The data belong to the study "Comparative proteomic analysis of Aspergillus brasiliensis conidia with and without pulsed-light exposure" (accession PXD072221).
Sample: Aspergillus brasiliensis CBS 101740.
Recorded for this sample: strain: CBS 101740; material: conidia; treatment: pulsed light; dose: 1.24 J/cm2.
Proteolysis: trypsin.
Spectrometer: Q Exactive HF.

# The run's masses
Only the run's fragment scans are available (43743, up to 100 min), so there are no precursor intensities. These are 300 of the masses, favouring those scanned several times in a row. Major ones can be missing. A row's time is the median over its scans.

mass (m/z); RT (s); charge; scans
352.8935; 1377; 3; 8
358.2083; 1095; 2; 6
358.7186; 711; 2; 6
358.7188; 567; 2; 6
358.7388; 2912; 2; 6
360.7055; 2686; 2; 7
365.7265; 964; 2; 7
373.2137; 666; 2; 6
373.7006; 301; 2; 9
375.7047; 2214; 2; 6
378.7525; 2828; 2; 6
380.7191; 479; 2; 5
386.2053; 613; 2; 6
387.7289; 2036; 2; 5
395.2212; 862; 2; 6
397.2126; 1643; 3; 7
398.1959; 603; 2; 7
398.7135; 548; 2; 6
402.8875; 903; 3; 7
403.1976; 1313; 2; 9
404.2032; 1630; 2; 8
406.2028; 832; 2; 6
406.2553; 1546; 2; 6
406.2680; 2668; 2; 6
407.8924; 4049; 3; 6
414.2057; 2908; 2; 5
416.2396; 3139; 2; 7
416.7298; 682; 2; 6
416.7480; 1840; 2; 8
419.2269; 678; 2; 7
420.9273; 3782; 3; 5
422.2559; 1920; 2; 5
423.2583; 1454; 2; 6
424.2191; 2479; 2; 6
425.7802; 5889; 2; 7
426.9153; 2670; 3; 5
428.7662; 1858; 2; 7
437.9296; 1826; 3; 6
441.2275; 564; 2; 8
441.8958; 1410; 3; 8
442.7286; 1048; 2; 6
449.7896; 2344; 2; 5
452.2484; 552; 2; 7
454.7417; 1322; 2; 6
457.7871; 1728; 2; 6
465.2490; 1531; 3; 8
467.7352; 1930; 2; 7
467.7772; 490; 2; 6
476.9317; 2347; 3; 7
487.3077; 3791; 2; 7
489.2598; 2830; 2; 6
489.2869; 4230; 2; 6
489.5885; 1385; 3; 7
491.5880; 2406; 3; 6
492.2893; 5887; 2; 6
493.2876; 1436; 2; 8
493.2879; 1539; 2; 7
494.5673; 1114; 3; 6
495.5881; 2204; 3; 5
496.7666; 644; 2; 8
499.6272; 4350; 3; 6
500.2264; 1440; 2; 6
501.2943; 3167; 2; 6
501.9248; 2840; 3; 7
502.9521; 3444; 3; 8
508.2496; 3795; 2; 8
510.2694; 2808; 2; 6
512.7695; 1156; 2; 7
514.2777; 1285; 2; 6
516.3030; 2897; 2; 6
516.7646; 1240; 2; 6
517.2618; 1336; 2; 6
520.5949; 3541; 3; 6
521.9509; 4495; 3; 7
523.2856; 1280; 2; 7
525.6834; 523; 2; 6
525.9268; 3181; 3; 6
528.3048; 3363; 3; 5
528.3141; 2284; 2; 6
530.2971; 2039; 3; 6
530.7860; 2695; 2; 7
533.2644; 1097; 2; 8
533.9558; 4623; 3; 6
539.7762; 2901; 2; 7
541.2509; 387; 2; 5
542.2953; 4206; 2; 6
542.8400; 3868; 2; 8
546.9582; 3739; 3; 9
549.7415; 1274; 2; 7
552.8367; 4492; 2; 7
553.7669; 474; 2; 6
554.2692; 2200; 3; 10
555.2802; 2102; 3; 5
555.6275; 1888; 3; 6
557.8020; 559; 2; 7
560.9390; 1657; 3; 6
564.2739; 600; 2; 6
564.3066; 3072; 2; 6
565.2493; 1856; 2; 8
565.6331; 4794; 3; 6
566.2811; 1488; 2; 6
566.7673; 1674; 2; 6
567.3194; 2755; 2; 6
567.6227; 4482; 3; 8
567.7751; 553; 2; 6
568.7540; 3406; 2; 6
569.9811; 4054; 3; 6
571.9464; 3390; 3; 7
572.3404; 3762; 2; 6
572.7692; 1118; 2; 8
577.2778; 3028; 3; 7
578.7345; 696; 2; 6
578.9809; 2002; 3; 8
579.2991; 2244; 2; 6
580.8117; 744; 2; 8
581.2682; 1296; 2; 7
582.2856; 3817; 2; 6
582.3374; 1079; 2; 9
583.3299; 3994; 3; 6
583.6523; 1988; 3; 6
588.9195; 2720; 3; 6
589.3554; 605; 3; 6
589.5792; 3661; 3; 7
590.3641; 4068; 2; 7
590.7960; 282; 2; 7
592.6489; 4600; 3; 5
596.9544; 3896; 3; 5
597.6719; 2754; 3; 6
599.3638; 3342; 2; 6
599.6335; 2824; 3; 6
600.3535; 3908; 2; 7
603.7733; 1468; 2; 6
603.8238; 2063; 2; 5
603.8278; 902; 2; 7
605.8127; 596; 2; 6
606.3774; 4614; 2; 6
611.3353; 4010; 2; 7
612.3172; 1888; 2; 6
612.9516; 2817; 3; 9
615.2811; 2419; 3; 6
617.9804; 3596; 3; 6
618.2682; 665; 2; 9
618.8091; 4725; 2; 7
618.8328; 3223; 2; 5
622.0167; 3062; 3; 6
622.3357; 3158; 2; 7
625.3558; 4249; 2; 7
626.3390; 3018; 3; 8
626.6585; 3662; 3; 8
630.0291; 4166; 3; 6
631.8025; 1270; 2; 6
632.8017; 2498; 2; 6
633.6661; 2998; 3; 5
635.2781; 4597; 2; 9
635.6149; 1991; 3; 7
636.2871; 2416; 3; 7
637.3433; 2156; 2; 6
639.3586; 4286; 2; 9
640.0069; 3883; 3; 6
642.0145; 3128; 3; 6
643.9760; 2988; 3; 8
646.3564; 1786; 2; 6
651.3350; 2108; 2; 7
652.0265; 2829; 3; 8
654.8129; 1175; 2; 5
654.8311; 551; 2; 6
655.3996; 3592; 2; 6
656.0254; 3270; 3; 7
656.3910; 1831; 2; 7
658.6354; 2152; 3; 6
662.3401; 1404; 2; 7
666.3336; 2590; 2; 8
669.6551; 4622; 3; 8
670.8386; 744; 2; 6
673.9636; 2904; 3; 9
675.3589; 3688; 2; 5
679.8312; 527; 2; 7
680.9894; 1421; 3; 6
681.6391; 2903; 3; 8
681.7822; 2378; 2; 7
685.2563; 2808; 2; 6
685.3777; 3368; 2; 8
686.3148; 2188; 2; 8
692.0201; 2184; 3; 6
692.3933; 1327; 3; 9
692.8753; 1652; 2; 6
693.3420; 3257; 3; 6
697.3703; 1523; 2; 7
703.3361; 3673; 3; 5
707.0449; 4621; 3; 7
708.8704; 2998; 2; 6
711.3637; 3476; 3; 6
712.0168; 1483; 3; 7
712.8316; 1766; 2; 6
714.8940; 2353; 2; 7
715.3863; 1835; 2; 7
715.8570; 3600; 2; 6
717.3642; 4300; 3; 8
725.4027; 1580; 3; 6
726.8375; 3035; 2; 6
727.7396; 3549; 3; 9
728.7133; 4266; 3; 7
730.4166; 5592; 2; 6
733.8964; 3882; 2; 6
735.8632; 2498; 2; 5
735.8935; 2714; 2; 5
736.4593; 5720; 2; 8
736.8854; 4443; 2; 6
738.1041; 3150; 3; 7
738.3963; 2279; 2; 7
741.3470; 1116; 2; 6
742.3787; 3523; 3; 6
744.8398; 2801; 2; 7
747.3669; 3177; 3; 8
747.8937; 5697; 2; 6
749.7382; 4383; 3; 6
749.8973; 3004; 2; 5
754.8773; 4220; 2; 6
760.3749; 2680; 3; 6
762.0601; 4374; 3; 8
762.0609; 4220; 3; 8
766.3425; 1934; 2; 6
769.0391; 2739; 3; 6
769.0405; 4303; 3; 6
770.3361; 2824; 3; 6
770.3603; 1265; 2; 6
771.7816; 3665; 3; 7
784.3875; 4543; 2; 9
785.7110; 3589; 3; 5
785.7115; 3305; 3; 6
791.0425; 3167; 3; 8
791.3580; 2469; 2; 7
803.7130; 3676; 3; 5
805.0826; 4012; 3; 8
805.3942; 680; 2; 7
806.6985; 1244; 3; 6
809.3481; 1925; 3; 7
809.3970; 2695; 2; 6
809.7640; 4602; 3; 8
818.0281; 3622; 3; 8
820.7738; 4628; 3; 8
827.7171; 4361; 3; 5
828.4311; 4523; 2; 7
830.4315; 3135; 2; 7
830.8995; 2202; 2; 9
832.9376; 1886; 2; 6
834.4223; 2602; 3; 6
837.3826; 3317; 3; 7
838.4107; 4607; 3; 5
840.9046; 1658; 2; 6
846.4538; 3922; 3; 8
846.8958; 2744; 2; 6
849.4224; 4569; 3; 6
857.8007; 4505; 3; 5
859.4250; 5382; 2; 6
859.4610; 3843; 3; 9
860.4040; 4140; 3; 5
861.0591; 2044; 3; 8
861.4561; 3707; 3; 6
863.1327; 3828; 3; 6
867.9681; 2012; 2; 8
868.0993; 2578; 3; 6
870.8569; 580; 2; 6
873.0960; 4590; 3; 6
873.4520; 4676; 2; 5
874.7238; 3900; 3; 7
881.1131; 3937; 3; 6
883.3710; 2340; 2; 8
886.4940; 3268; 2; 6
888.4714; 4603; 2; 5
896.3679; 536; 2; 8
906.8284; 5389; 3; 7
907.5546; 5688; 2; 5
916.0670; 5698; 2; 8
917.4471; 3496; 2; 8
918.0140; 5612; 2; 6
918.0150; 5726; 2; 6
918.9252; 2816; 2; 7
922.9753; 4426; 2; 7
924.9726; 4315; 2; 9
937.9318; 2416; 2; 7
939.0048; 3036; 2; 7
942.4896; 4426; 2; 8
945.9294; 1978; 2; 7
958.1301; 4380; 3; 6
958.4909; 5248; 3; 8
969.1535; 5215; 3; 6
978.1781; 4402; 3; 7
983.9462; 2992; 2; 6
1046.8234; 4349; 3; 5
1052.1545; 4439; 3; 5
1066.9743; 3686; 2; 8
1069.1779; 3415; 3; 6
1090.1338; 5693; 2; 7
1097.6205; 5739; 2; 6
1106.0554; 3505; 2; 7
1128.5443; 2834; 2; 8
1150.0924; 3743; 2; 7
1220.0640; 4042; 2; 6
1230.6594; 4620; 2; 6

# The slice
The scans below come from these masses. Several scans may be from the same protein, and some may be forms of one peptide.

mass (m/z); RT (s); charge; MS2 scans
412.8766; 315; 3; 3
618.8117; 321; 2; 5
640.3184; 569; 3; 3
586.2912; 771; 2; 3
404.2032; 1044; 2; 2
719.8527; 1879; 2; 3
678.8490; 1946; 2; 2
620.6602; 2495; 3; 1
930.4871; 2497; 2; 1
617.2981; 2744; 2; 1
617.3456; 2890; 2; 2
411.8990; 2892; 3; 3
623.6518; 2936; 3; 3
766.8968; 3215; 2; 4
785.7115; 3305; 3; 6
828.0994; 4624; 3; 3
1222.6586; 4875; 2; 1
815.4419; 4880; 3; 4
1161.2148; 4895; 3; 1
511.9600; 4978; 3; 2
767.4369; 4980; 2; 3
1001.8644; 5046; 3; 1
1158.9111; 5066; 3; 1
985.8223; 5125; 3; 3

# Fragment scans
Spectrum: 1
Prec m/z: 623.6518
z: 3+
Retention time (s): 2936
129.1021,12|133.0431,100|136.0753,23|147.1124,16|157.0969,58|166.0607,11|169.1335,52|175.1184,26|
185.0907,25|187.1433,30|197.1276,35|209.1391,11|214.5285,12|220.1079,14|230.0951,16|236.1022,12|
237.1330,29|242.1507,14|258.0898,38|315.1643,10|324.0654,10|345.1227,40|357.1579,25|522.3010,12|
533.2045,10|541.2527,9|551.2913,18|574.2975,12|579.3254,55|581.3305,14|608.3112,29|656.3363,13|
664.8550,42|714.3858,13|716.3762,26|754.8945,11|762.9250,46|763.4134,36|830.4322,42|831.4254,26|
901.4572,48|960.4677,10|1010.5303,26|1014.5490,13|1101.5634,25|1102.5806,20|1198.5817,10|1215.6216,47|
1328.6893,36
Ions assigned: imm C(cam) = 133.0431; imm Y = 136.0753; a_2 = 157.0969; PV-CO internal = 169.1335; y_1 = 175.1184; b_2 = 185.0907; PV internal = 197.1276; PC(cam)-CO internal = 230.0951; PC(cam) internal = 258.0898; LNS internal = 315.1643; b_3 = 345.1227; C(cam)PV internal = 357.1579; y_4 = 522.3010; b_5 = 541.2527; y_10 2+ = 551.2913; y_5 = 579.3254; y_11 2+ = 608.3112; y_12-NH3 2+ = 656.3363; y_12 2+ = 664.8550; y_13 2+ = 714.3858; y_6 = 716.3762; y_14 2+ = 762.9250; y_7 = 830.4322; y_8 = 901.4572; y_9 = 1014.5490; y_10 = 1101.5634; y_11-NH3 = 1198.5817; y_11 = 1215.6216; y_12 = 1328.6893
Call: SPC(cam)PVLNSLANHGYIAR
Reliability: firm, 99%
Source protein: Heme haloperoxidase family profile domain-containing protein (ASPBRDRAFT_192007, A0A1L9UVW2)

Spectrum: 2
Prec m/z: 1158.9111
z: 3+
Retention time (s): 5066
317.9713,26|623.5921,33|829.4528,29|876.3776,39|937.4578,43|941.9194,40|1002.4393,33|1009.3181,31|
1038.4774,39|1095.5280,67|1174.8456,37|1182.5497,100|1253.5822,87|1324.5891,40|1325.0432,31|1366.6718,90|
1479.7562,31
Ions assigned: b_16-H2O 2+ = 876.3776; y_9 = 937.4578; b_17 2+ = 941.9194; y_11 = 1095.5280; y_12 = 1182.5497; y_13 = 1253.5822; y_14 = 1366.6718; y_15 = 1479.7562
Call: DFIKNM(ox)ITGTSQADC(cam)AILIIASGTGEFEAGISK
Reliability: tentative, 60%
Lower-ranked matches: none of these (tentative, 40%)
Source protein: Elongation factor 1-alpha (ASPBRDRAFT_180763, A0A1L9UG37), if the peptide is right

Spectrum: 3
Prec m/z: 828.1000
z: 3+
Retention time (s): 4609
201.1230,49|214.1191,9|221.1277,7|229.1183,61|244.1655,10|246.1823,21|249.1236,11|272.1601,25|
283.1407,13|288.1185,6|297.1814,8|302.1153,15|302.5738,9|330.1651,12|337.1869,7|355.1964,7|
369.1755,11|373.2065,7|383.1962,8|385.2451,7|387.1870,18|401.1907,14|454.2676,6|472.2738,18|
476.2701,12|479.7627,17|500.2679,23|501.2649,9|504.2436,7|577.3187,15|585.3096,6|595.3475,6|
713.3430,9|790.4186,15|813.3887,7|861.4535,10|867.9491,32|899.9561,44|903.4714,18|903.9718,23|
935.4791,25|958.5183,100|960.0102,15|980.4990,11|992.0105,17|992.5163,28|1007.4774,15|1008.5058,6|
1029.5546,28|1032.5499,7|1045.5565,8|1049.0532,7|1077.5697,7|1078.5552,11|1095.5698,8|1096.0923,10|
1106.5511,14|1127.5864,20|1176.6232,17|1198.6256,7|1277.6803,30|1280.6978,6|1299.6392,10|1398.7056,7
Ions assigned: none
Call: none found

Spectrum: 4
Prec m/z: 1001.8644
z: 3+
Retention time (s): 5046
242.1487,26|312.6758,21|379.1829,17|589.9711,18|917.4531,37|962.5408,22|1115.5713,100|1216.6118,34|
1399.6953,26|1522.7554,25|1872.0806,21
Ions assigned: b_3 = 242.1487; y_9 = 917.4531; y_11 = 1115.5713; y_12 = 1216.6118
Call: VAAIATGLAPAGEIVFFSATPTPSSSDVIGR with an M+1 precursor
Reliability: tentative, 60%
Lower-ranked matches: none of these (tentative, 40%)
Source protein: glycine--tRNA ligase (ASPBRDRAFT_58086, A0A1L9UB14), if the peptide is right

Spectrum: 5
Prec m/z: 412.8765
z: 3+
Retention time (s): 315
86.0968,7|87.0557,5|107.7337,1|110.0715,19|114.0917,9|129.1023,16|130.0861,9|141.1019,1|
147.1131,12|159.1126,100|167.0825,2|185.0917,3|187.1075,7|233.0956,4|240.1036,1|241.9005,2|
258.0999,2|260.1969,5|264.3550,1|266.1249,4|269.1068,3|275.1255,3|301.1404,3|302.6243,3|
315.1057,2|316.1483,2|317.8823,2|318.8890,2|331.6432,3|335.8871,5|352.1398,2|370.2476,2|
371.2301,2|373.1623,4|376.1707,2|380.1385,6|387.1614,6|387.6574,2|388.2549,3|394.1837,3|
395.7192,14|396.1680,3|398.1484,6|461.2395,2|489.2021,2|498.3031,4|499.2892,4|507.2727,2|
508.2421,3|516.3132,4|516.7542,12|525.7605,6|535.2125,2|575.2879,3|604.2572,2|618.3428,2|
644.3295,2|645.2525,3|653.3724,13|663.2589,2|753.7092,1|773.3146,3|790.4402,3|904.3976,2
Ions assigned: imm L/I = 86.0968; imm H = 110.0715; y_1-H2O = 129.1023; y_1-NH3 = 130.0861; y_1 = 147.1131; a_2 = 159.1126; b_2 = 187.1075; y_2 = 260.1969; HQ internal = 266.1249; MH internal = 269.1068; HH internal = 275.1255; b_3 = 316.1483; y_3-H2O = 370.2476; y_3-NH3 = 371.2301; EMH-H2O internal = 380.1385; y_3 = 388.2549; HQQ internal = 394.1837; y_6 2+ = 395.7192; EMH internal = 398.1484; y_7 2+ = 461.2395; y_4-H2O = 498.3031; y_4-NH3 = 499.2892; y_4 = 516.3132; y_8-H2O 2+ = 516.7542; y_8 2+ = 525.7605; y_5 = 653.3724
Call: SVEMHHQQLK
Reliability: firm, 99%
Source protein: Elongation factor 1-alpha (ASPBRDRAFT_180763, A0A1L9UG37)

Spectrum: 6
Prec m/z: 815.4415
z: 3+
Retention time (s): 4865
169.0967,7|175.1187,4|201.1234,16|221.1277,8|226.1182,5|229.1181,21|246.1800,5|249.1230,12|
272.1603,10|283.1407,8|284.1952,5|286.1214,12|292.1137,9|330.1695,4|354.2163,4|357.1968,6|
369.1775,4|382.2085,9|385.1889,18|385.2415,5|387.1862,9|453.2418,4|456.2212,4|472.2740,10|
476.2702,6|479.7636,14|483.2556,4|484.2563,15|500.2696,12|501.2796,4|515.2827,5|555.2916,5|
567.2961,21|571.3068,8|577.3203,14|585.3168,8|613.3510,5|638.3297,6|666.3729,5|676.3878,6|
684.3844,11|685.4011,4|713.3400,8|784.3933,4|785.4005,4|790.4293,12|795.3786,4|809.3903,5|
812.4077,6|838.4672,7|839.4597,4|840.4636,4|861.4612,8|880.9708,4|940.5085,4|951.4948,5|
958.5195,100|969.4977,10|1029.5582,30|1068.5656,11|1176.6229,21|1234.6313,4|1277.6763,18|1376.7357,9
Ions assigned: AP internal = 169.0967; a_2 = 201.1234; TF-CO internal = 221.1277; APG internal = 226.1182; b_2 = 229.1181; y_2 = 246.1800; TF internal = 249.1230; TGI internal = 272.1603; PAN internal = 283.1407; GII internal = 284.1952; PGM internal = 286.1214; b_3 = 330.1695; b_4-H2O = 369.1775; PANV internal = 382.2085; PGMV internal = 385.1889; TGII internal = 385.2415; b_4 = 387.1862; a_5 = 472.2740; y_4 = 476.2702; y_9 2+ = 479.7636; PANVT internal = 483.2556; PGMVV internal = 484.2563; b_5 = 500.2696; y_10 2+ = 515.2827; y_5 = 577.3203; b_6 = 613.3510; b_7-H2O = 666.3729; y_6 = 676.3878; b_7 = 684.3844; y_7 = 790.4293; b_9 = 838.4672; y_8 = 861.4612; y_17 2+ = 880.9708; y_9-H2O = 940.5085; b_10-H2O = 951.4948; y_9 = 958.5195; b_10 = 969.4977; y_10 = 1029.5582; b_11 = 1068.5656; y_11 = 1176.6229; y_12 = 1277.6763; y_13 = 1376.7357
Call: VETGIIAPGMVVTFAPANVTTEVK
Reliability: firm, 99%
Source protein: Elongation factor 1-alpha (ASPBRDRAFT_180763, A0A1L9UG37)

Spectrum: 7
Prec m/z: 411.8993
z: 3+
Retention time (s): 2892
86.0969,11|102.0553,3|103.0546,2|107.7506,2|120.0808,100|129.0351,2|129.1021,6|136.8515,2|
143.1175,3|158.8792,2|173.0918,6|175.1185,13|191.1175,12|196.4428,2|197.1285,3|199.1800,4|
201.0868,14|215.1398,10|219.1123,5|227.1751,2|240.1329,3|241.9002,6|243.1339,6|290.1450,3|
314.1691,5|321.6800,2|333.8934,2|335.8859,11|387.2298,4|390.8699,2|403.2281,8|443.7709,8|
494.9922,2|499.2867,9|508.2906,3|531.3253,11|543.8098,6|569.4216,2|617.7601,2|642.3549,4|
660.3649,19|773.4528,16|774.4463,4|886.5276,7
Ions assigned: imm L/I = 86.0969; imm E = 102.0553; imm F = 120.0808; AE-CO internal = 173.0918; y_1 = 175.1185; a_2 = 191.1175; LL-CO internal = 199.1800; AE internal = 201.0868; EL-CO internal = 215.1398; b_2 = 219.1123; LL internal = 227.1751; EL internal = 243.1339; y_2 = 290.1450; AEL internal = 314.1691; y_5-H2O 2+ = 321.6800; y_6 2+ = 387.2298; y_3 = 403.2281; y_7 2+ = 443.7709; y_8-H2O 2+ = 499.2867; y_8 2+ = 508.2906; y_4 = 531.3253; y_9 2+ = 543.8098; y_5-H2O = 642.3549; y_5 = 660.3649; y_6 = 773.4528; y_7 = 886.5276
Call: FAELLEKIDR
Reliability: firm, 99%
Source protein: Elongation factor 1-alpha (ASPBRDRAFT_180763, A0A1L9UG37)

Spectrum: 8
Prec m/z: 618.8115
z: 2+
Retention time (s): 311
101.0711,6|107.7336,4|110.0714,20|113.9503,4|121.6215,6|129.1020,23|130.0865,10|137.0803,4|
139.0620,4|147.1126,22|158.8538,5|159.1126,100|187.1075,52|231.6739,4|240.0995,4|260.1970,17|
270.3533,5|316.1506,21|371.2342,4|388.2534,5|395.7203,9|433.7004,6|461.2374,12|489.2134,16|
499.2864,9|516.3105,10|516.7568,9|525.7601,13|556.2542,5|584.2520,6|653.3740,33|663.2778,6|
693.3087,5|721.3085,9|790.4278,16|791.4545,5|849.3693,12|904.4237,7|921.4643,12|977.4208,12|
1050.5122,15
The same neutral mass as scan 5, in a different charge state and at about the same time. Shared peaks include that scan's y_1, y_2, y_3, y_4, y_5, y_6 2+, y_7 2+ and y_8 2+.
Ions assigned: imm Q = 101.0711; imm H = 110.0714; y_1-H2O = 129.1020; y_1-NH3 = 130.0865; y_1 = 147.1126; a_2 = 159.1126; b_2 = 187.1075; y_2 = 260.1970; b_3 = 316.1506; y_3-NH3 = 371.2342; y_3 = 388.2534; y_6 2+ = 395.7203; y_7 2+ = 461.2374; b_8 2+ = 489.2134; y_4-NH3 = 499.2864; y_4 = 516.3105; y_8-H2O 2+ = 516.7568; y_8 2+ = 525.7601; a_5 = 556.2542; b_5 = 584.2520; y_5 = 653.3740; a_6 = 693.3087; b_6 = 721.3085; y_6 = 790.4278; b_7 = 849.3693; y_7 = 921.4643; b_8 = 977.4208; y_8 = 1050.5122
Call: SVEMHHQQLK
Reliability: firm, 99%
Source protein: Elongation factor 1-alpha (ASPBRDRAFT_180763, A0A1L9UG37)

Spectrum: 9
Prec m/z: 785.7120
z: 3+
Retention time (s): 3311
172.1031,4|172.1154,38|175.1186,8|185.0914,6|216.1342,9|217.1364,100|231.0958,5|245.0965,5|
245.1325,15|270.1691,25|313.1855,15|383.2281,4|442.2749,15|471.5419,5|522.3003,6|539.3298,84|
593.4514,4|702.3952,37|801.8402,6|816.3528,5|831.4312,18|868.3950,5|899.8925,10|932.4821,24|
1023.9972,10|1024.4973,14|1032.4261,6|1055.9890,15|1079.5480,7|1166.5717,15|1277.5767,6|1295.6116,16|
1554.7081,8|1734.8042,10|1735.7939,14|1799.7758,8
Ions assigned: y_1 = 175.1186; PS internal = 185.0914; SK internal = 216.1342; a_2 = 217.1364; TE internal = 231.0958; PM(ox) internal = 245.0965; b_2 = 245.1325; y_5 2+ = 270.1691; PSK internal = 313.1855; y_4 = 442.2749; y_5-NH3 = 522.3003; y_5 = 539.3298; y_6 = 702.3952; y_7 = 831.4312; b_15-H2O 2+ = 899.8925; y_8 = 932.4821; y_18-CH4SO 2+ = 1023.9972; y_18-CH4SO 2+ isotope = 1024.4973; y_18 2+ = 1055.9890; y_9 = 1079.5480; y_10 = 1166.5717; y_11 = 1295.6116; y_13 = 1554.7081; y_15-CH4SO = 1734.8042; y_15-CH4SO isotope = 1735.7939; b_15-NH3 = 1799.7758
Call: MIPSKPM(ox)C(cam)VESFTEYPPLGR
Reliability: firm, 99%
Source protein: Elongation factor 1-alpha (ASPBRDRAFT_180763, A0A1L9UG37)

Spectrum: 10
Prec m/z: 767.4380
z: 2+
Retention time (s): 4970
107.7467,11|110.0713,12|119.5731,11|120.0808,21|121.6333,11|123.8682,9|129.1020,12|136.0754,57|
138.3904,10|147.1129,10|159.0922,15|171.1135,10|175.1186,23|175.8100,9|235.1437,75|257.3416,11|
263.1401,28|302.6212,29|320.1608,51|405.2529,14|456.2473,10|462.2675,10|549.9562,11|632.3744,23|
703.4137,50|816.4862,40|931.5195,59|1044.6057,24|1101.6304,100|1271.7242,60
Ions assigned: imm Y = 136.0754; GL internal = 171.1135; y_1 = 175.1186; a_2 = 235.1437; b_2 = 263.1401; b_3 = 320.1608; y_6 = 632.3744; y_7 = 703.4137; y_8 = 816.4862; y_9 = 931.5195; y_10 = 1044.6057; y_11 = 1101.6304; y_13 = 1271.7242
Call: YVGLGLDIASALVSR
Reliability: firm, 99%
Source protein: Heme haloperoxidase family profile domain-containing protein (ASPBRDRAFT_192007, A0A1L9UVW2)

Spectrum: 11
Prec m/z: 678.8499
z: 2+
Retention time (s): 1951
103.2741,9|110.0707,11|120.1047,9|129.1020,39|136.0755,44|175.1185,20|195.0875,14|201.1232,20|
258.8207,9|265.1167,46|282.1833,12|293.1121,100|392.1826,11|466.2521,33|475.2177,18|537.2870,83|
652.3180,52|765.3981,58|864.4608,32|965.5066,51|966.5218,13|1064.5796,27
Ions assigned: imm H = 110.0707; imm Y = 136.0755; y_1 = 175.1185; GH internal = 195.0875; VT internal = 201.1232; a_2 = 265.1167; b_2 = 293.1121; b_3 = 392.1826; y_4 = 466.2521; b_4-H2O = 475.2177; y_5 = 537.2870; y_6 = 652.3180; y_7 = 765.3981; y_8 = 864.4608; y_9 = 965.5066; y_10 = 1064.5796
Call: YEVTVIDAPGHR
Reliability: firm, 99%
Source protein: Elongation factor 1-alpha (ASPBRDRAFT_180763, A0A1L9UG37)

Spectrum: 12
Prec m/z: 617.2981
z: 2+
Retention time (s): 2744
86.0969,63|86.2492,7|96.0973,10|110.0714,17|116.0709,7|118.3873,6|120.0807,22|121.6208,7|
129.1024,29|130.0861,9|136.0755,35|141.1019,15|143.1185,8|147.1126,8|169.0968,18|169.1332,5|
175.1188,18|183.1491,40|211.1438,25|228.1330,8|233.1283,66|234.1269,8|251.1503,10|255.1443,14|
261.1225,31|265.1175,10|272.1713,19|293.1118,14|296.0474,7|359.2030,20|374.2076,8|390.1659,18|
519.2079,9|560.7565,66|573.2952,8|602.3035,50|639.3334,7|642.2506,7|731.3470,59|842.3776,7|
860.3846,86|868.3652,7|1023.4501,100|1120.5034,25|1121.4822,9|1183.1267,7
Ions assigned: imm L/I = 86.0969; imm Y = 136.0755; y_1 = 175.1188; a_2 = 183.1491; b_2 = 211.1438; PY-CO internal = 233.1283; y_2-NH3 = 255.1443; PY internal = 261.1225; YE-CO internal = 265.1175; y_2 = 272.1713; YE internal = 293.1118; y_3 = 359.2030; b_3 = 374.2076; PYE internal = 390.1659; PYEE internal = 519.2079; y_9 2+ = 560.7565; y_5 = 602.3035; y_6 = 731.3470; y_7-H2O = 842.3776; y_7 = 860.3846; y_8 = 1023.4501; y_9 = 1120.5034
Call: LPYEEGWSPR
Reliability: firm, 99%
Source protein: Heme haloperoxidase family profile domain-containing protein (ASPBRDRAFT_192007, A0A1L9UVW2)

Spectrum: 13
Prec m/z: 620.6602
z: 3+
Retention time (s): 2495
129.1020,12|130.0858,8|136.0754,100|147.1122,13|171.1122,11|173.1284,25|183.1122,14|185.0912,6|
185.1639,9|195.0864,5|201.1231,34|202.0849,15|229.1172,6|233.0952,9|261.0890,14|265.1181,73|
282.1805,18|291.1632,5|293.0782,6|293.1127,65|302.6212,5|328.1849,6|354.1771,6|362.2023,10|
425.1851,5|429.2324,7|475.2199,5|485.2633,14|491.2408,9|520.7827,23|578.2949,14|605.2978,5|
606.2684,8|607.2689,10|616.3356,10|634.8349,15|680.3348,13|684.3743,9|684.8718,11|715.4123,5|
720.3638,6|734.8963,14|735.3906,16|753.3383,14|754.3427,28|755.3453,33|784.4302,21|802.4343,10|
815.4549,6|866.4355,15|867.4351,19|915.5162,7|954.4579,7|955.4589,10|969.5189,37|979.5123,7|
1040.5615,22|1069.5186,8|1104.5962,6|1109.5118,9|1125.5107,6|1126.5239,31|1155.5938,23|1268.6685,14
Compared with scan 11, this peptide measures about 503.27 Da heavier. The peaks in common include that scan's b_2. Moved by the same mass: that scan's y_4 to 969.5189 (y_8 here), y_5 to 1040.5615 (y_9 here), y_6 to 1155.5938 (y_10 here), y_7 to 1268.6685 (y_11 here).
Ions assigned: y_1-H2O = 129.1020; y_1-NH3 = 130.0858; imm Y = 136.0754; y_1 = 147.1122; VT-CO internal = 173.1284; VT-H2O internal = 183.1122; GH internal = 195.0864; VT internal = 201.1231; EV internal = 229.1172; a_2 = 265.1181; b_2 = 293.1127; VID internal = 328.1849; EVTV internal = 429.2324; b_4-H2O = 475.2199; y_8 2+ = 485.2633; y_9 2+ = 520.7827; y_10 2+ = 578.2949; y_11 2+ = 634.8349; y_12 2+ = 684.3743; y_12 2+ isotope = 684.8718; y_13 2+ = 734.8963; y_14 2+ = 784.4302; y_6 = 815.4549; y_8 = 969.5189; y_9 = 1040.5615; y_10 = 1155.5938; y_11 = 1268.6685
Call: YEVTVIDAPGHRDFIK
Reliability: firm, 99%
Source protein: Elongation factor 1-alpha (ASPBRDRAFT_180763, A0A1L9UG37)
Apparently also in the isolation window: IGNSLFDEAGSK [z=2] - b_2 = 171.1122; y_3 = 291.1632; y_4 = 362.2023; y_5 = 491.2408; y_6 = 606.2684; y_7 = 753.3383

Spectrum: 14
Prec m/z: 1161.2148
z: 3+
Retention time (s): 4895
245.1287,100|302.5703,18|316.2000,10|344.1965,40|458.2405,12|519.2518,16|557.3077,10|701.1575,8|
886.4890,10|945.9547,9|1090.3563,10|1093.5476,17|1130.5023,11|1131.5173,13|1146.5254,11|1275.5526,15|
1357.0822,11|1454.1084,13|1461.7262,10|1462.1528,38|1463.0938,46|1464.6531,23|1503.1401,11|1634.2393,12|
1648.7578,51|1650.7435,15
Ions assigned: VPF internal = 344.1965; b_4 = 458.2405; y_4 = 519.2518; b_5 = 557.3077; y_15 2+ = 945.9547; y_8 = 1093.5476; y_23 2+ = 1357.0822; y_25 2+ = 1462.1528; y_11 = 1464.6531; y_13 = 1648.7578
Call: NVPFVPISGFNGDNMLEPSPNC(cam)PWYKGWEK with an M+2 precursor
Reliability: good, 90%
Source protein: Elongation factor 1-alpha (ASPBRDRAFT_180763, A0A1L9UG37)

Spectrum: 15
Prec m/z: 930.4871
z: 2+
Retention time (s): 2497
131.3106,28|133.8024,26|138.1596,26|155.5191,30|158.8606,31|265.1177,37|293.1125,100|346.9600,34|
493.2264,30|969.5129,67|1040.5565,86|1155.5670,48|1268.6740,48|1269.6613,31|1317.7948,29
Same neutral mass as scan 13, at another charge and at about the same time. Shared peaks include that scan's b_2, y_8, y_9 and y_11.
Ions assigned: a_2 = 265.1177; b_2 = 293.1125; b_4 = 493.2264; y_8 = 969.5129; y_9 = 1040.5565; y_10 = 1155.5670; y_11 = 1268.6740
Call: YEVTVIDAPGHRDFIK
Reliability: good, 90%
Source protein: Elongation factor 1-alpha (ASPBRDRAFT_180763, A0A1L9UG37)

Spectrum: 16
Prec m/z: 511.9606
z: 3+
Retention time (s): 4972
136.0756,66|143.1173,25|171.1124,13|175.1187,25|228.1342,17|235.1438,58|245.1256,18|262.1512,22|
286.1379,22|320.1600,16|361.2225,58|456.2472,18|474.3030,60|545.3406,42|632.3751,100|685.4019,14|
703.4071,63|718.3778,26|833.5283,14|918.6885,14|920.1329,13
Same neutral mass as scan 10, in a different charge state and at about the same time. Shared peaks include scan 10's b_3, y_1, y_6 and y_7.
Ions assigned: imm Y = 136.0756; GL-CO internal = 143.1173; GL internal = 171.1124; y_1 = 175.1187; GLG internal = 228.1342; a_2 = 235.1438; b_2-H2O = 245.1256; y_2 = 262.1512; GLD internal = 286.1379; b_3 = 320.1600; y_3 = 361.2225; y_4 = 474.3030; y_5 = 545.3406; y_6 = 632.3751; y_7-H2O = 685.4019; y_7 = 703.4071; b_7 = 718.3778
Call: YVGLGLDIASALVSR
Reliability: firm, 99%
Source protein: Heme haloperoxidase family profile domain-containing protein (ASPBRDRAFT_192007, A0A1L9UVW2)

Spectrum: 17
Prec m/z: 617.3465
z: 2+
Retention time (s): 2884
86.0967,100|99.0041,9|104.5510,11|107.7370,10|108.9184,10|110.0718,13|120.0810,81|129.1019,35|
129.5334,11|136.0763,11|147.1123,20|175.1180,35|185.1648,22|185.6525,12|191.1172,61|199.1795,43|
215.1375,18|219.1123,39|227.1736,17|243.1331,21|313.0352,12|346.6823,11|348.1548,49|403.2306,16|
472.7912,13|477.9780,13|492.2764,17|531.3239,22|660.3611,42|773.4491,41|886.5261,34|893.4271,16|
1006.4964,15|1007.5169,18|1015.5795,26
The same neutral mass as scan 7, in a different charge state and at about the same time. The peaks in common include that scan's b_2, y_1, y_3, y_4, y_5, y_6 and y_7.
Ions assigned: imm L/I = 86.0967; imm F = 120.0810; y_1 = 175.1180; a_2 = 191.1172; LL-CO internal = 199.1795; EL-CO internal = 215.1375; b_2 = 219.1123; LL internal = 227.1736; EL internal = 243.1331; b_3 = 348.1548; y_3 = 403.2306; y_4 = 531.3239; y_5 = 660.3611; y_6 = 773.4491; y_7 = 886.5261; y_8 = 1015.5795
Call: FAELLEKIDR
Reliability: firm, 99%
Source protein: Elongation factor 1-alpha (ASPBRDRAFT_180763, A0A1L9UG37)

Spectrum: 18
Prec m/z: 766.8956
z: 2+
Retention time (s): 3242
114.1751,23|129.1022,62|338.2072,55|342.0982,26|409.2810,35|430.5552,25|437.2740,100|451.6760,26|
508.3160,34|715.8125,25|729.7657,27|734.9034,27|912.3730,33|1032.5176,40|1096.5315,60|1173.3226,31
Ions assigned: y_1-H2O = 129.1022; b_3 = 338.2072; a_4 = 409.2810; b_4 = 437.2740; b_5 = 508.3160; y_9-CH4SO = 1032.5176; y_9 = 1096.5315
Call: (pyro)-QLIVALNKM(ox)DTC(cam)K
Reliability: good, 90%
Source protein: Elongation factor 1-alpha (ASPBRDRAFT_180763, A0A1L9UG37)

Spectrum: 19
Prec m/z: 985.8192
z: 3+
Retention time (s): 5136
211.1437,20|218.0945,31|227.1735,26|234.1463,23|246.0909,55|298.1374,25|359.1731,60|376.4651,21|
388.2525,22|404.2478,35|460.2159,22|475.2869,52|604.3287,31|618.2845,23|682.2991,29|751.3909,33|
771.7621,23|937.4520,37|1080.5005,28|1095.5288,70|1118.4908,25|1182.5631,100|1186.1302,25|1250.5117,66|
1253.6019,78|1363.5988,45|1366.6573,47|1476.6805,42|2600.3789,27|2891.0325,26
Ions assigned: a_2 = 218.0945; IL internal = 227.1735; y_2 = 234.1463; b_2 = 246.0909; b_3 = 359.1731; y_4 = 404.2478; b_4 = 460.2159; y_5 = 475.2869; y_6 = 604.3287; b_6 = 618.2845; y_7 = 751.3909; y_9 = 937.4520; y_11 = 1095.5288; y_12 = 1182.5631; b_12 = 1250.5117; y_13 = 1253.6019; b_13 = 1363.5988; b_14 = 1476.6805
Call: NMITGTSQADC(cam)AILIIASGTGEFEAGISK
Reliability: firm, 99%
Source protein: Elongation factor 1-alpha (ASPBRDRAFT_180763, A0A1L9UG37)

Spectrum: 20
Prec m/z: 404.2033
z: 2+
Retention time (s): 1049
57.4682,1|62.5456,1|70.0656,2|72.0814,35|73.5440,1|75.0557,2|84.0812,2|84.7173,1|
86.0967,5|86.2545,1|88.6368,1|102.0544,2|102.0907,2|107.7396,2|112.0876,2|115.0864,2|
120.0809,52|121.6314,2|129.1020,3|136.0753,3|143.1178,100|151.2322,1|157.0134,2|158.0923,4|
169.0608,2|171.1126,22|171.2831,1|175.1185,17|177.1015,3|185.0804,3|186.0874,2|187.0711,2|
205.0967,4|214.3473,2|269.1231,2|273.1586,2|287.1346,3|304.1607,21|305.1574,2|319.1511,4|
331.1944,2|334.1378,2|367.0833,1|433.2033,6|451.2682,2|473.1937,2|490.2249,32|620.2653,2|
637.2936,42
Ions assigned: imm V = 72.0814; imm E = 102.0544; imm R-NH3 = 112.0876; imm F = 120.0809; a_2 = 143.1178; y_1-NH3 = 158.0923; GE-H2O internal = 169.0608; b_2 = 171.1126; y_1 = 175.1185; FG-CO internal = 177.1015; GE internal = 187.0711; FG internal = 205.0967; y_2-NH3 = 287.1346; y_2 = 304.1607; y_5 2+ = 319.1511; FGE internal = 334.1378; y_3 = 433.2033; y_4-NH3 = 473.1937; y_4 = 490.2249; y_5-NH3 = 620.2653; y_5 = 637.2936
Call: AVFGEER
Reliability: firm, 99%
Source protein: Heme haloperoxidase family profile domain-containing protein (ASPBRDRAFT_192007, A0A1L9UVW2)

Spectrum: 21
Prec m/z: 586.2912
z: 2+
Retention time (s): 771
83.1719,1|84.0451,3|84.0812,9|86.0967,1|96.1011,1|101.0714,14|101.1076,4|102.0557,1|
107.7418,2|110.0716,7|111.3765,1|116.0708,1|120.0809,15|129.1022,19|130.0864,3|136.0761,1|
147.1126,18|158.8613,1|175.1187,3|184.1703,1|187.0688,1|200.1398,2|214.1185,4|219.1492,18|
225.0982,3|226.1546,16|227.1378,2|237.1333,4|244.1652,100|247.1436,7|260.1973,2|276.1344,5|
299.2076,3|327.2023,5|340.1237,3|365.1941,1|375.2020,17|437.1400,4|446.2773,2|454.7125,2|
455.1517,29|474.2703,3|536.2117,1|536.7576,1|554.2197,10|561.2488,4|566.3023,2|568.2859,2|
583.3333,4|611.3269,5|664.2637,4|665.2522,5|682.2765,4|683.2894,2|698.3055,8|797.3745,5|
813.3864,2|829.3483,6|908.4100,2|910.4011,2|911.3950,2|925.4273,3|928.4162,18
Ions assigned: imm Q-NH3 = 84.0451; imm K-NH3 = 84.0812; imm Q = 101.0714; imm K = 101.1076; imm H = 110.0716; imm F = 120.0809; y_1-H2O = 129.1022; y_1-NH3 = 130.0864; y_1 = 147.1126; a_2 = 219.1492; HS internal = 225.0982; y_2-H2O = 226.1546; y_2-NH3 = 227.1378; VH internal = 237.1333; y_2 = 244.1652; b_2 = 247.1436; FQ internal = 276.1344; HSD internal = 340.1237; QVH internal = 365.1941; b_3 = 375.2020; a_4 = 446.2773; y_8-NH3 2+ = 454.7125; HSDD internal = 455.1517; b_4 = 474.2703; y_9 2+ = 536.7576; y_5 = 561.2488; a_5 = 583.3333; b_5 = 611.3269; y_6 = 698.3055; y_7 = 797.3745; b_7 = 813.3864; y_8-NH3 = 908.4100; b_8-H2O = 910.4011; b_8-NH3 = 911.3950; y_8 = 925.4273; b_8 = 928.4162
Call: VFQVHSDDPK
Reliability: firm, 99%
Source protein: Heme haloperoxidase family profile domain-containing protein (ASPBRDRAFT_192007, A0A1L9UVW2)

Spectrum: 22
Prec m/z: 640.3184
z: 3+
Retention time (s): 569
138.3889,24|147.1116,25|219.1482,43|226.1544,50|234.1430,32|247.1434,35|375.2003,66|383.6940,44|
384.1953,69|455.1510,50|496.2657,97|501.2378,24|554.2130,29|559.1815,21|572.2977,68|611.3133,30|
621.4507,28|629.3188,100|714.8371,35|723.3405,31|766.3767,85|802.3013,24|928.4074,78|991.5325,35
Relative to scan 21, the neutral mass is about 747.37 Da heavier. The peaks in common include that scan's b_2, b_3, b_8 and y_1. Shifted by that mass: that scan's y_2 to 991.5325 (y_10 here).
Ions assigned: y_1 = 147.1116; a_2 = 219.1482; PK internal = 226.1544; y_2 = 234.1430; b_2 = 247.1434; b_3 = 375.2003; y_8 2+ = 383.6940; HSDD internal = 455.1510; y_10 2+ = 496.2657; y_6 = 572.2977; y_7-H2O = 611.3133; y_7 = 629.3188; y_14 2+ = 723.3405; y_8 = 766.3767; b_8 = 928.4074; y_10 = 991.5325
Call: VFQVHSDDPKHGPPGSSK
Reliability: firm, 99%
Source protein: Heme haloperoxidase family profile domain-containing protein (ASPBRDRAFT_192007, A0A1L9UVW2)

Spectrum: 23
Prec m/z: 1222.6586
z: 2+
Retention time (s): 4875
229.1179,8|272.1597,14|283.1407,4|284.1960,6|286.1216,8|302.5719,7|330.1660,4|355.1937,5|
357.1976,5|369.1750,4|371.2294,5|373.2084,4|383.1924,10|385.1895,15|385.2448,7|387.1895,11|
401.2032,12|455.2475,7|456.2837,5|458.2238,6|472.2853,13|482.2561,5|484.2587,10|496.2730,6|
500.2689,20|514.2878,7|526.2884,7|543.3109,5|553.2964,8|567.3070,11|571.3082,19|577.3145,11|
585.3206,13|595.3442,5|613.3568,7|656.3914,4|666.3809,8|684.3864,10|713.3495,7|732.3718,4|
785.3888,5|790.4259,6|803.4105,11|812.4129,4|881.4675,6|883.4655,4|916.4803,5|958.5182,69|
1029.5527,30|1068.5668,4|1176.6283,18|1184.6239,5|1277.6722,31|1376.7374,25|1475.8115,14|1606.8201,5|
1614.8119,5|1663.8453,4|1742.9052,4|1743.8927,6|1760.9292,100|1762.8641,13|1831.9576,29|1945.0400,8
The same neutral mass as scan 6, in a different charge state and at about the same time. The peaks in common include scan 6's b_11, y_5, y_7, y_9, y_10, y_11, y_12 and y_13.
Ions assigned: b_2 = 229.1179; TGI internal = 272.1597; PAN internal = 283.1407; GII internal = 284.1960; PGM internal = 286.1216; b_3 = 330.1660; b_4-H2O = 369.1750; PGMV internal = 385.1895; TGII internal = 385.2448; b_4 = 387.1895; ETGI internal = 401.2032; b_5-H2O = 482.2561; PGMVV internal = 484.2587; b_5 = 500.2689; y_5 = 577.3145; b_6-H2O = 595.3442; b_6 = 613.3568; a_7 = 656.3914; b_7-H2O = 666.3809; b_7 = 684.3864; y_7 = 790.4259; y_18 2+ = 916.4803; y_9 = 958.5182; y_10 = 1029.5527; b_11 = 1068.5668; y_11 = 1176.6283; y_12 = 1277.6722; y_13 = 1376.7374; y_14 = 1475.8115; y_15 = 1606.8201; y_16 = 1663.8453; y_17-H2O = 1742.9052; y_17-NH3 = 1743.8927; y_17 = 1760.9292; y_18 = 1831.9576; y_19 = 1945.0400
Call: VETGIIAPGMVVTFAPANVTTEVK
Reliability: firm, 99%
Source protein: Elongation factor 1-alpha (ASPBRDRAFT_180763, A0A1L9UG37)

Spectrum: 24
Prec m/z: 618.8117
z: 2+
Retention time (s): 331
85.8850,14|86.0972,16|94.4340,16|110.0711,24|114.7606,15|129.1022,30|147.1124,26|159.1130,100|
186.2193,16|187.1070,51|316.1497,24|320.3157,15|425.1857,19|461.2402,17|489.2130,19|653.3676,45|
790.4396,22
Same precursor as scan 8 and at about the same time. Shared peaks include that scan's b_2, b_3, b_8 2+, y_1, y_5, y_6 and y_7 2+.
Ions assigned: imm L/I = 86.0972; imm H = 110.0711; y_1-H2O = 129.1022; y_1 = 147.1124; a_2 = 159.1130; b_2 = 187.1070; b_3 = 316.1497; b_7 2+ = 425.1857; y_7 2+ = 461.2402; b_8 2+ = 489.2130; y_5 = 653.3676; y_6 = 790.4396
Call: SVEMHHQQLK
Reliability: firm, 99%
Source protein: Elongation factor 1-alpha (ASPBRDRAFT_180763, A0A1L9UG37)

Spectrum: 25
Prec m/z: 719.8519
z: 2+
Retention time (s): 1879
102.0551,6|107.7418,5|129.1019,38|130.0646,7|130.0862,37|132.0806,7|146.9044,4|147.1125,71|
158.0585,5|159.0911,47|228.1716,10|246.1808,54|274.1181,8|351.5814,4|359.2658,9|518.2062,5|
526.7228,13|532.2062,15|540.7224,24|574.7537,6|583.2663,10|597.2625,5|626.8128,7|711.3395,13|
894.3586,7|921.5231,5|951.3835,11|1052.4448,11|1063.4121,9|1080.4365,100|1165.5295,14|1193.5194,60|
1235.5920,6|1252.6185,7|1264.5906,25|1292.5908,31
Ions assigned: imm E = 102.0551; y_1-H2O = 129.1019; y_1-NH3 = 130.0862; y_1 = 147.1125; imm W = 159.0911; y_2-H2O = 228.1716; y_2 = 246.1808; b_2 = 274.1181; y_3 = 359.2658; b_8-NH3 2+ = 532.2062; b_8 2+ = 540.7224; b_9 2+ = 597.2625; y_10 2+ = 626.8128; precursor-NH3 2+ = 711.3395; y_7 = 921.5231; b_7 = 951.3835; a_8 = 1052.4448; b_8-NH3 = 1063.4121; b_8 = 1080.4365; a_9 = 1165.5295; b_9 = 1193.5194; y_10-NH3 = 1235.5920; y_10 = 1252.6185; a_10 = 1264.5906; b_10 = 1292.5908
Call: WSEDRYNEIVK
Reliability: firm, 99%
Source protein: Elongation factor 1-alpha (ASPBRDRAFT_180763, A0A1L9UG37)

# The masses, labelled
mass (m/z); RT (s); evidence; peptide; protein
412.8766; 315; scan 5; SVEMHHQQLK; Elongation factor 1-alpha (A0A1L9UG37)
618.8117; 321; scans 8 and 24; SVEMHHQQLK; Elongation factor 1-alpha (A0A1L9UG37)
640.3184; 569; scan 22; VFQVHSDDPKHGPPGSSK; Heme haloperoxidase family profile domain-containing protein (A0A1L9UVW2)
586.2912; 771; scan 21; VFQVHSDDPK; Heme haloperoxidase family profile domain-containing protein (A0A1L9UVW2)
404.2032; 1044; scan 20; AVFGEER; Heme haloperoxidase family profile domain-containing protein (A0A1L9UVW2)
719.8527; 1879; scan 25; WSEDRYNEIVK; Elongation factor 1-alpha (A0A1L9UG37)
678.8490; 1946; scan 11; YEVTVIDAPGHR; Elongation factor 1-alpha (A0A1L9UG37)
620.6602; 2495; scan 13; YEVTVIDAPGHRDFIK; Elongation factor 1-alpha (A0A1L9UG37)
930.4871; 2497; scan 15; YEVTVIDAPGHRDFIK; Elongation factor 1-alpha (A0A1L9UG37)
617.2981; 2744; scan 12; LPYEEGWSPR; Heme haloperoxidase family profile domain-containing protein (A0A1L9UVW2)
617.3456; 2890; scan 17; FAELLEKIDR; Elongation factor 1-alpha (A0A1L9UG37)
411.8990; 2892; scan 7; FAELLEKIDR; Elongation factor 1-alpha (A0A1L9UG37)
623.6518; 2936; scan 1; SPC(cam)PVLNSLANHGYIAR; Heme haloperoxidase family profile domain-containing protein (A0A1L9UVW2)
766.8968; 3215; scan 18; (pyro)-QLIVALNKM(ox)DTC(cam)K; Elongation factor 1-alpha (A0A1L9UG37)
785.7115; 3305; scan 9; MIPSKPM(ox)C(cam)VESFTEYPPLGR; Elongation factor 1-alpha (A0A1L9UG37)
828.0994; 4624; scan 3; unlabelled; -
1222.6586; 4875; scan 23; VETGIIAPGMVVTFAPANVTTEVK; Elongation factor 1-alpha (A0A1L9UG37)
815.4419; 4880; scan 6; VETGIIAPGMVVTFAPANVTTEVK; Elongation factor 1-alpha (A0A1L9UG37)
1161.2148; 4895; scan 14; NVPFVPISGFNGDNMLEPSPNC(cam)PWYKGWEK with an M+2 precursor; Elongation factor 1-alpha (A0A1L9UG37)
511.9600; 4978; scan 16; YVGLGLDIASALVSR; Heme haloperoxidase family profile domain-containing protein (A0A1L9UVW2)
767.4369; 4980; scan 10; YVGLGLDIASALVSR; Heme haloperoxidase family profile domain-containing protein (A0A1L9UVW2)
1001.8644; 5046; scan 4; VAAIATGLAPAGEIVFFSATPTPSSSDVIGR with an M+1 precursor (uncertain); glycine--tRNA ligase (A0A1L9UB14), if the peptide is right
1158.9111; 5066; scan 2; DFIKNM(ox)ITGTSQADC(cam)AILIIASGTGEFEAGISK (uncertain); Elongation factor 1-alpha (A0A1L9UG37), if the peptide is right
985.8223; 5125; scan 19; NMITGTSQADC(cam)AILIIASGTGEFEAGISK; Elongation factor 1-alpha (A0A1L9UG37)

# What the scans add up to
- Scans 1, 10, 12, 16, 20, 21 and 22: 6 peptides of Heme haloperoxidase family profile domain-containing protein (ASPBRDRAFT_192007, A0A1L9UVW2). These scans cover residues 18-34, 50-82 and 205-221 of its 244 residues.
- Scans 5, 6, 7, 8, 9, 11, 13, 14, 15, 17, 18, 19, 23, 24 and 25: 10 peptides of Elongation factor 1-alpha (ASPBRDRAFT_180763, A0A1L9UG37). These scans cover residues 86-130, 148-171, 186-215, 266-299, 371-380 and 403-422 of its 460 residues. Scan 2 may belong here too.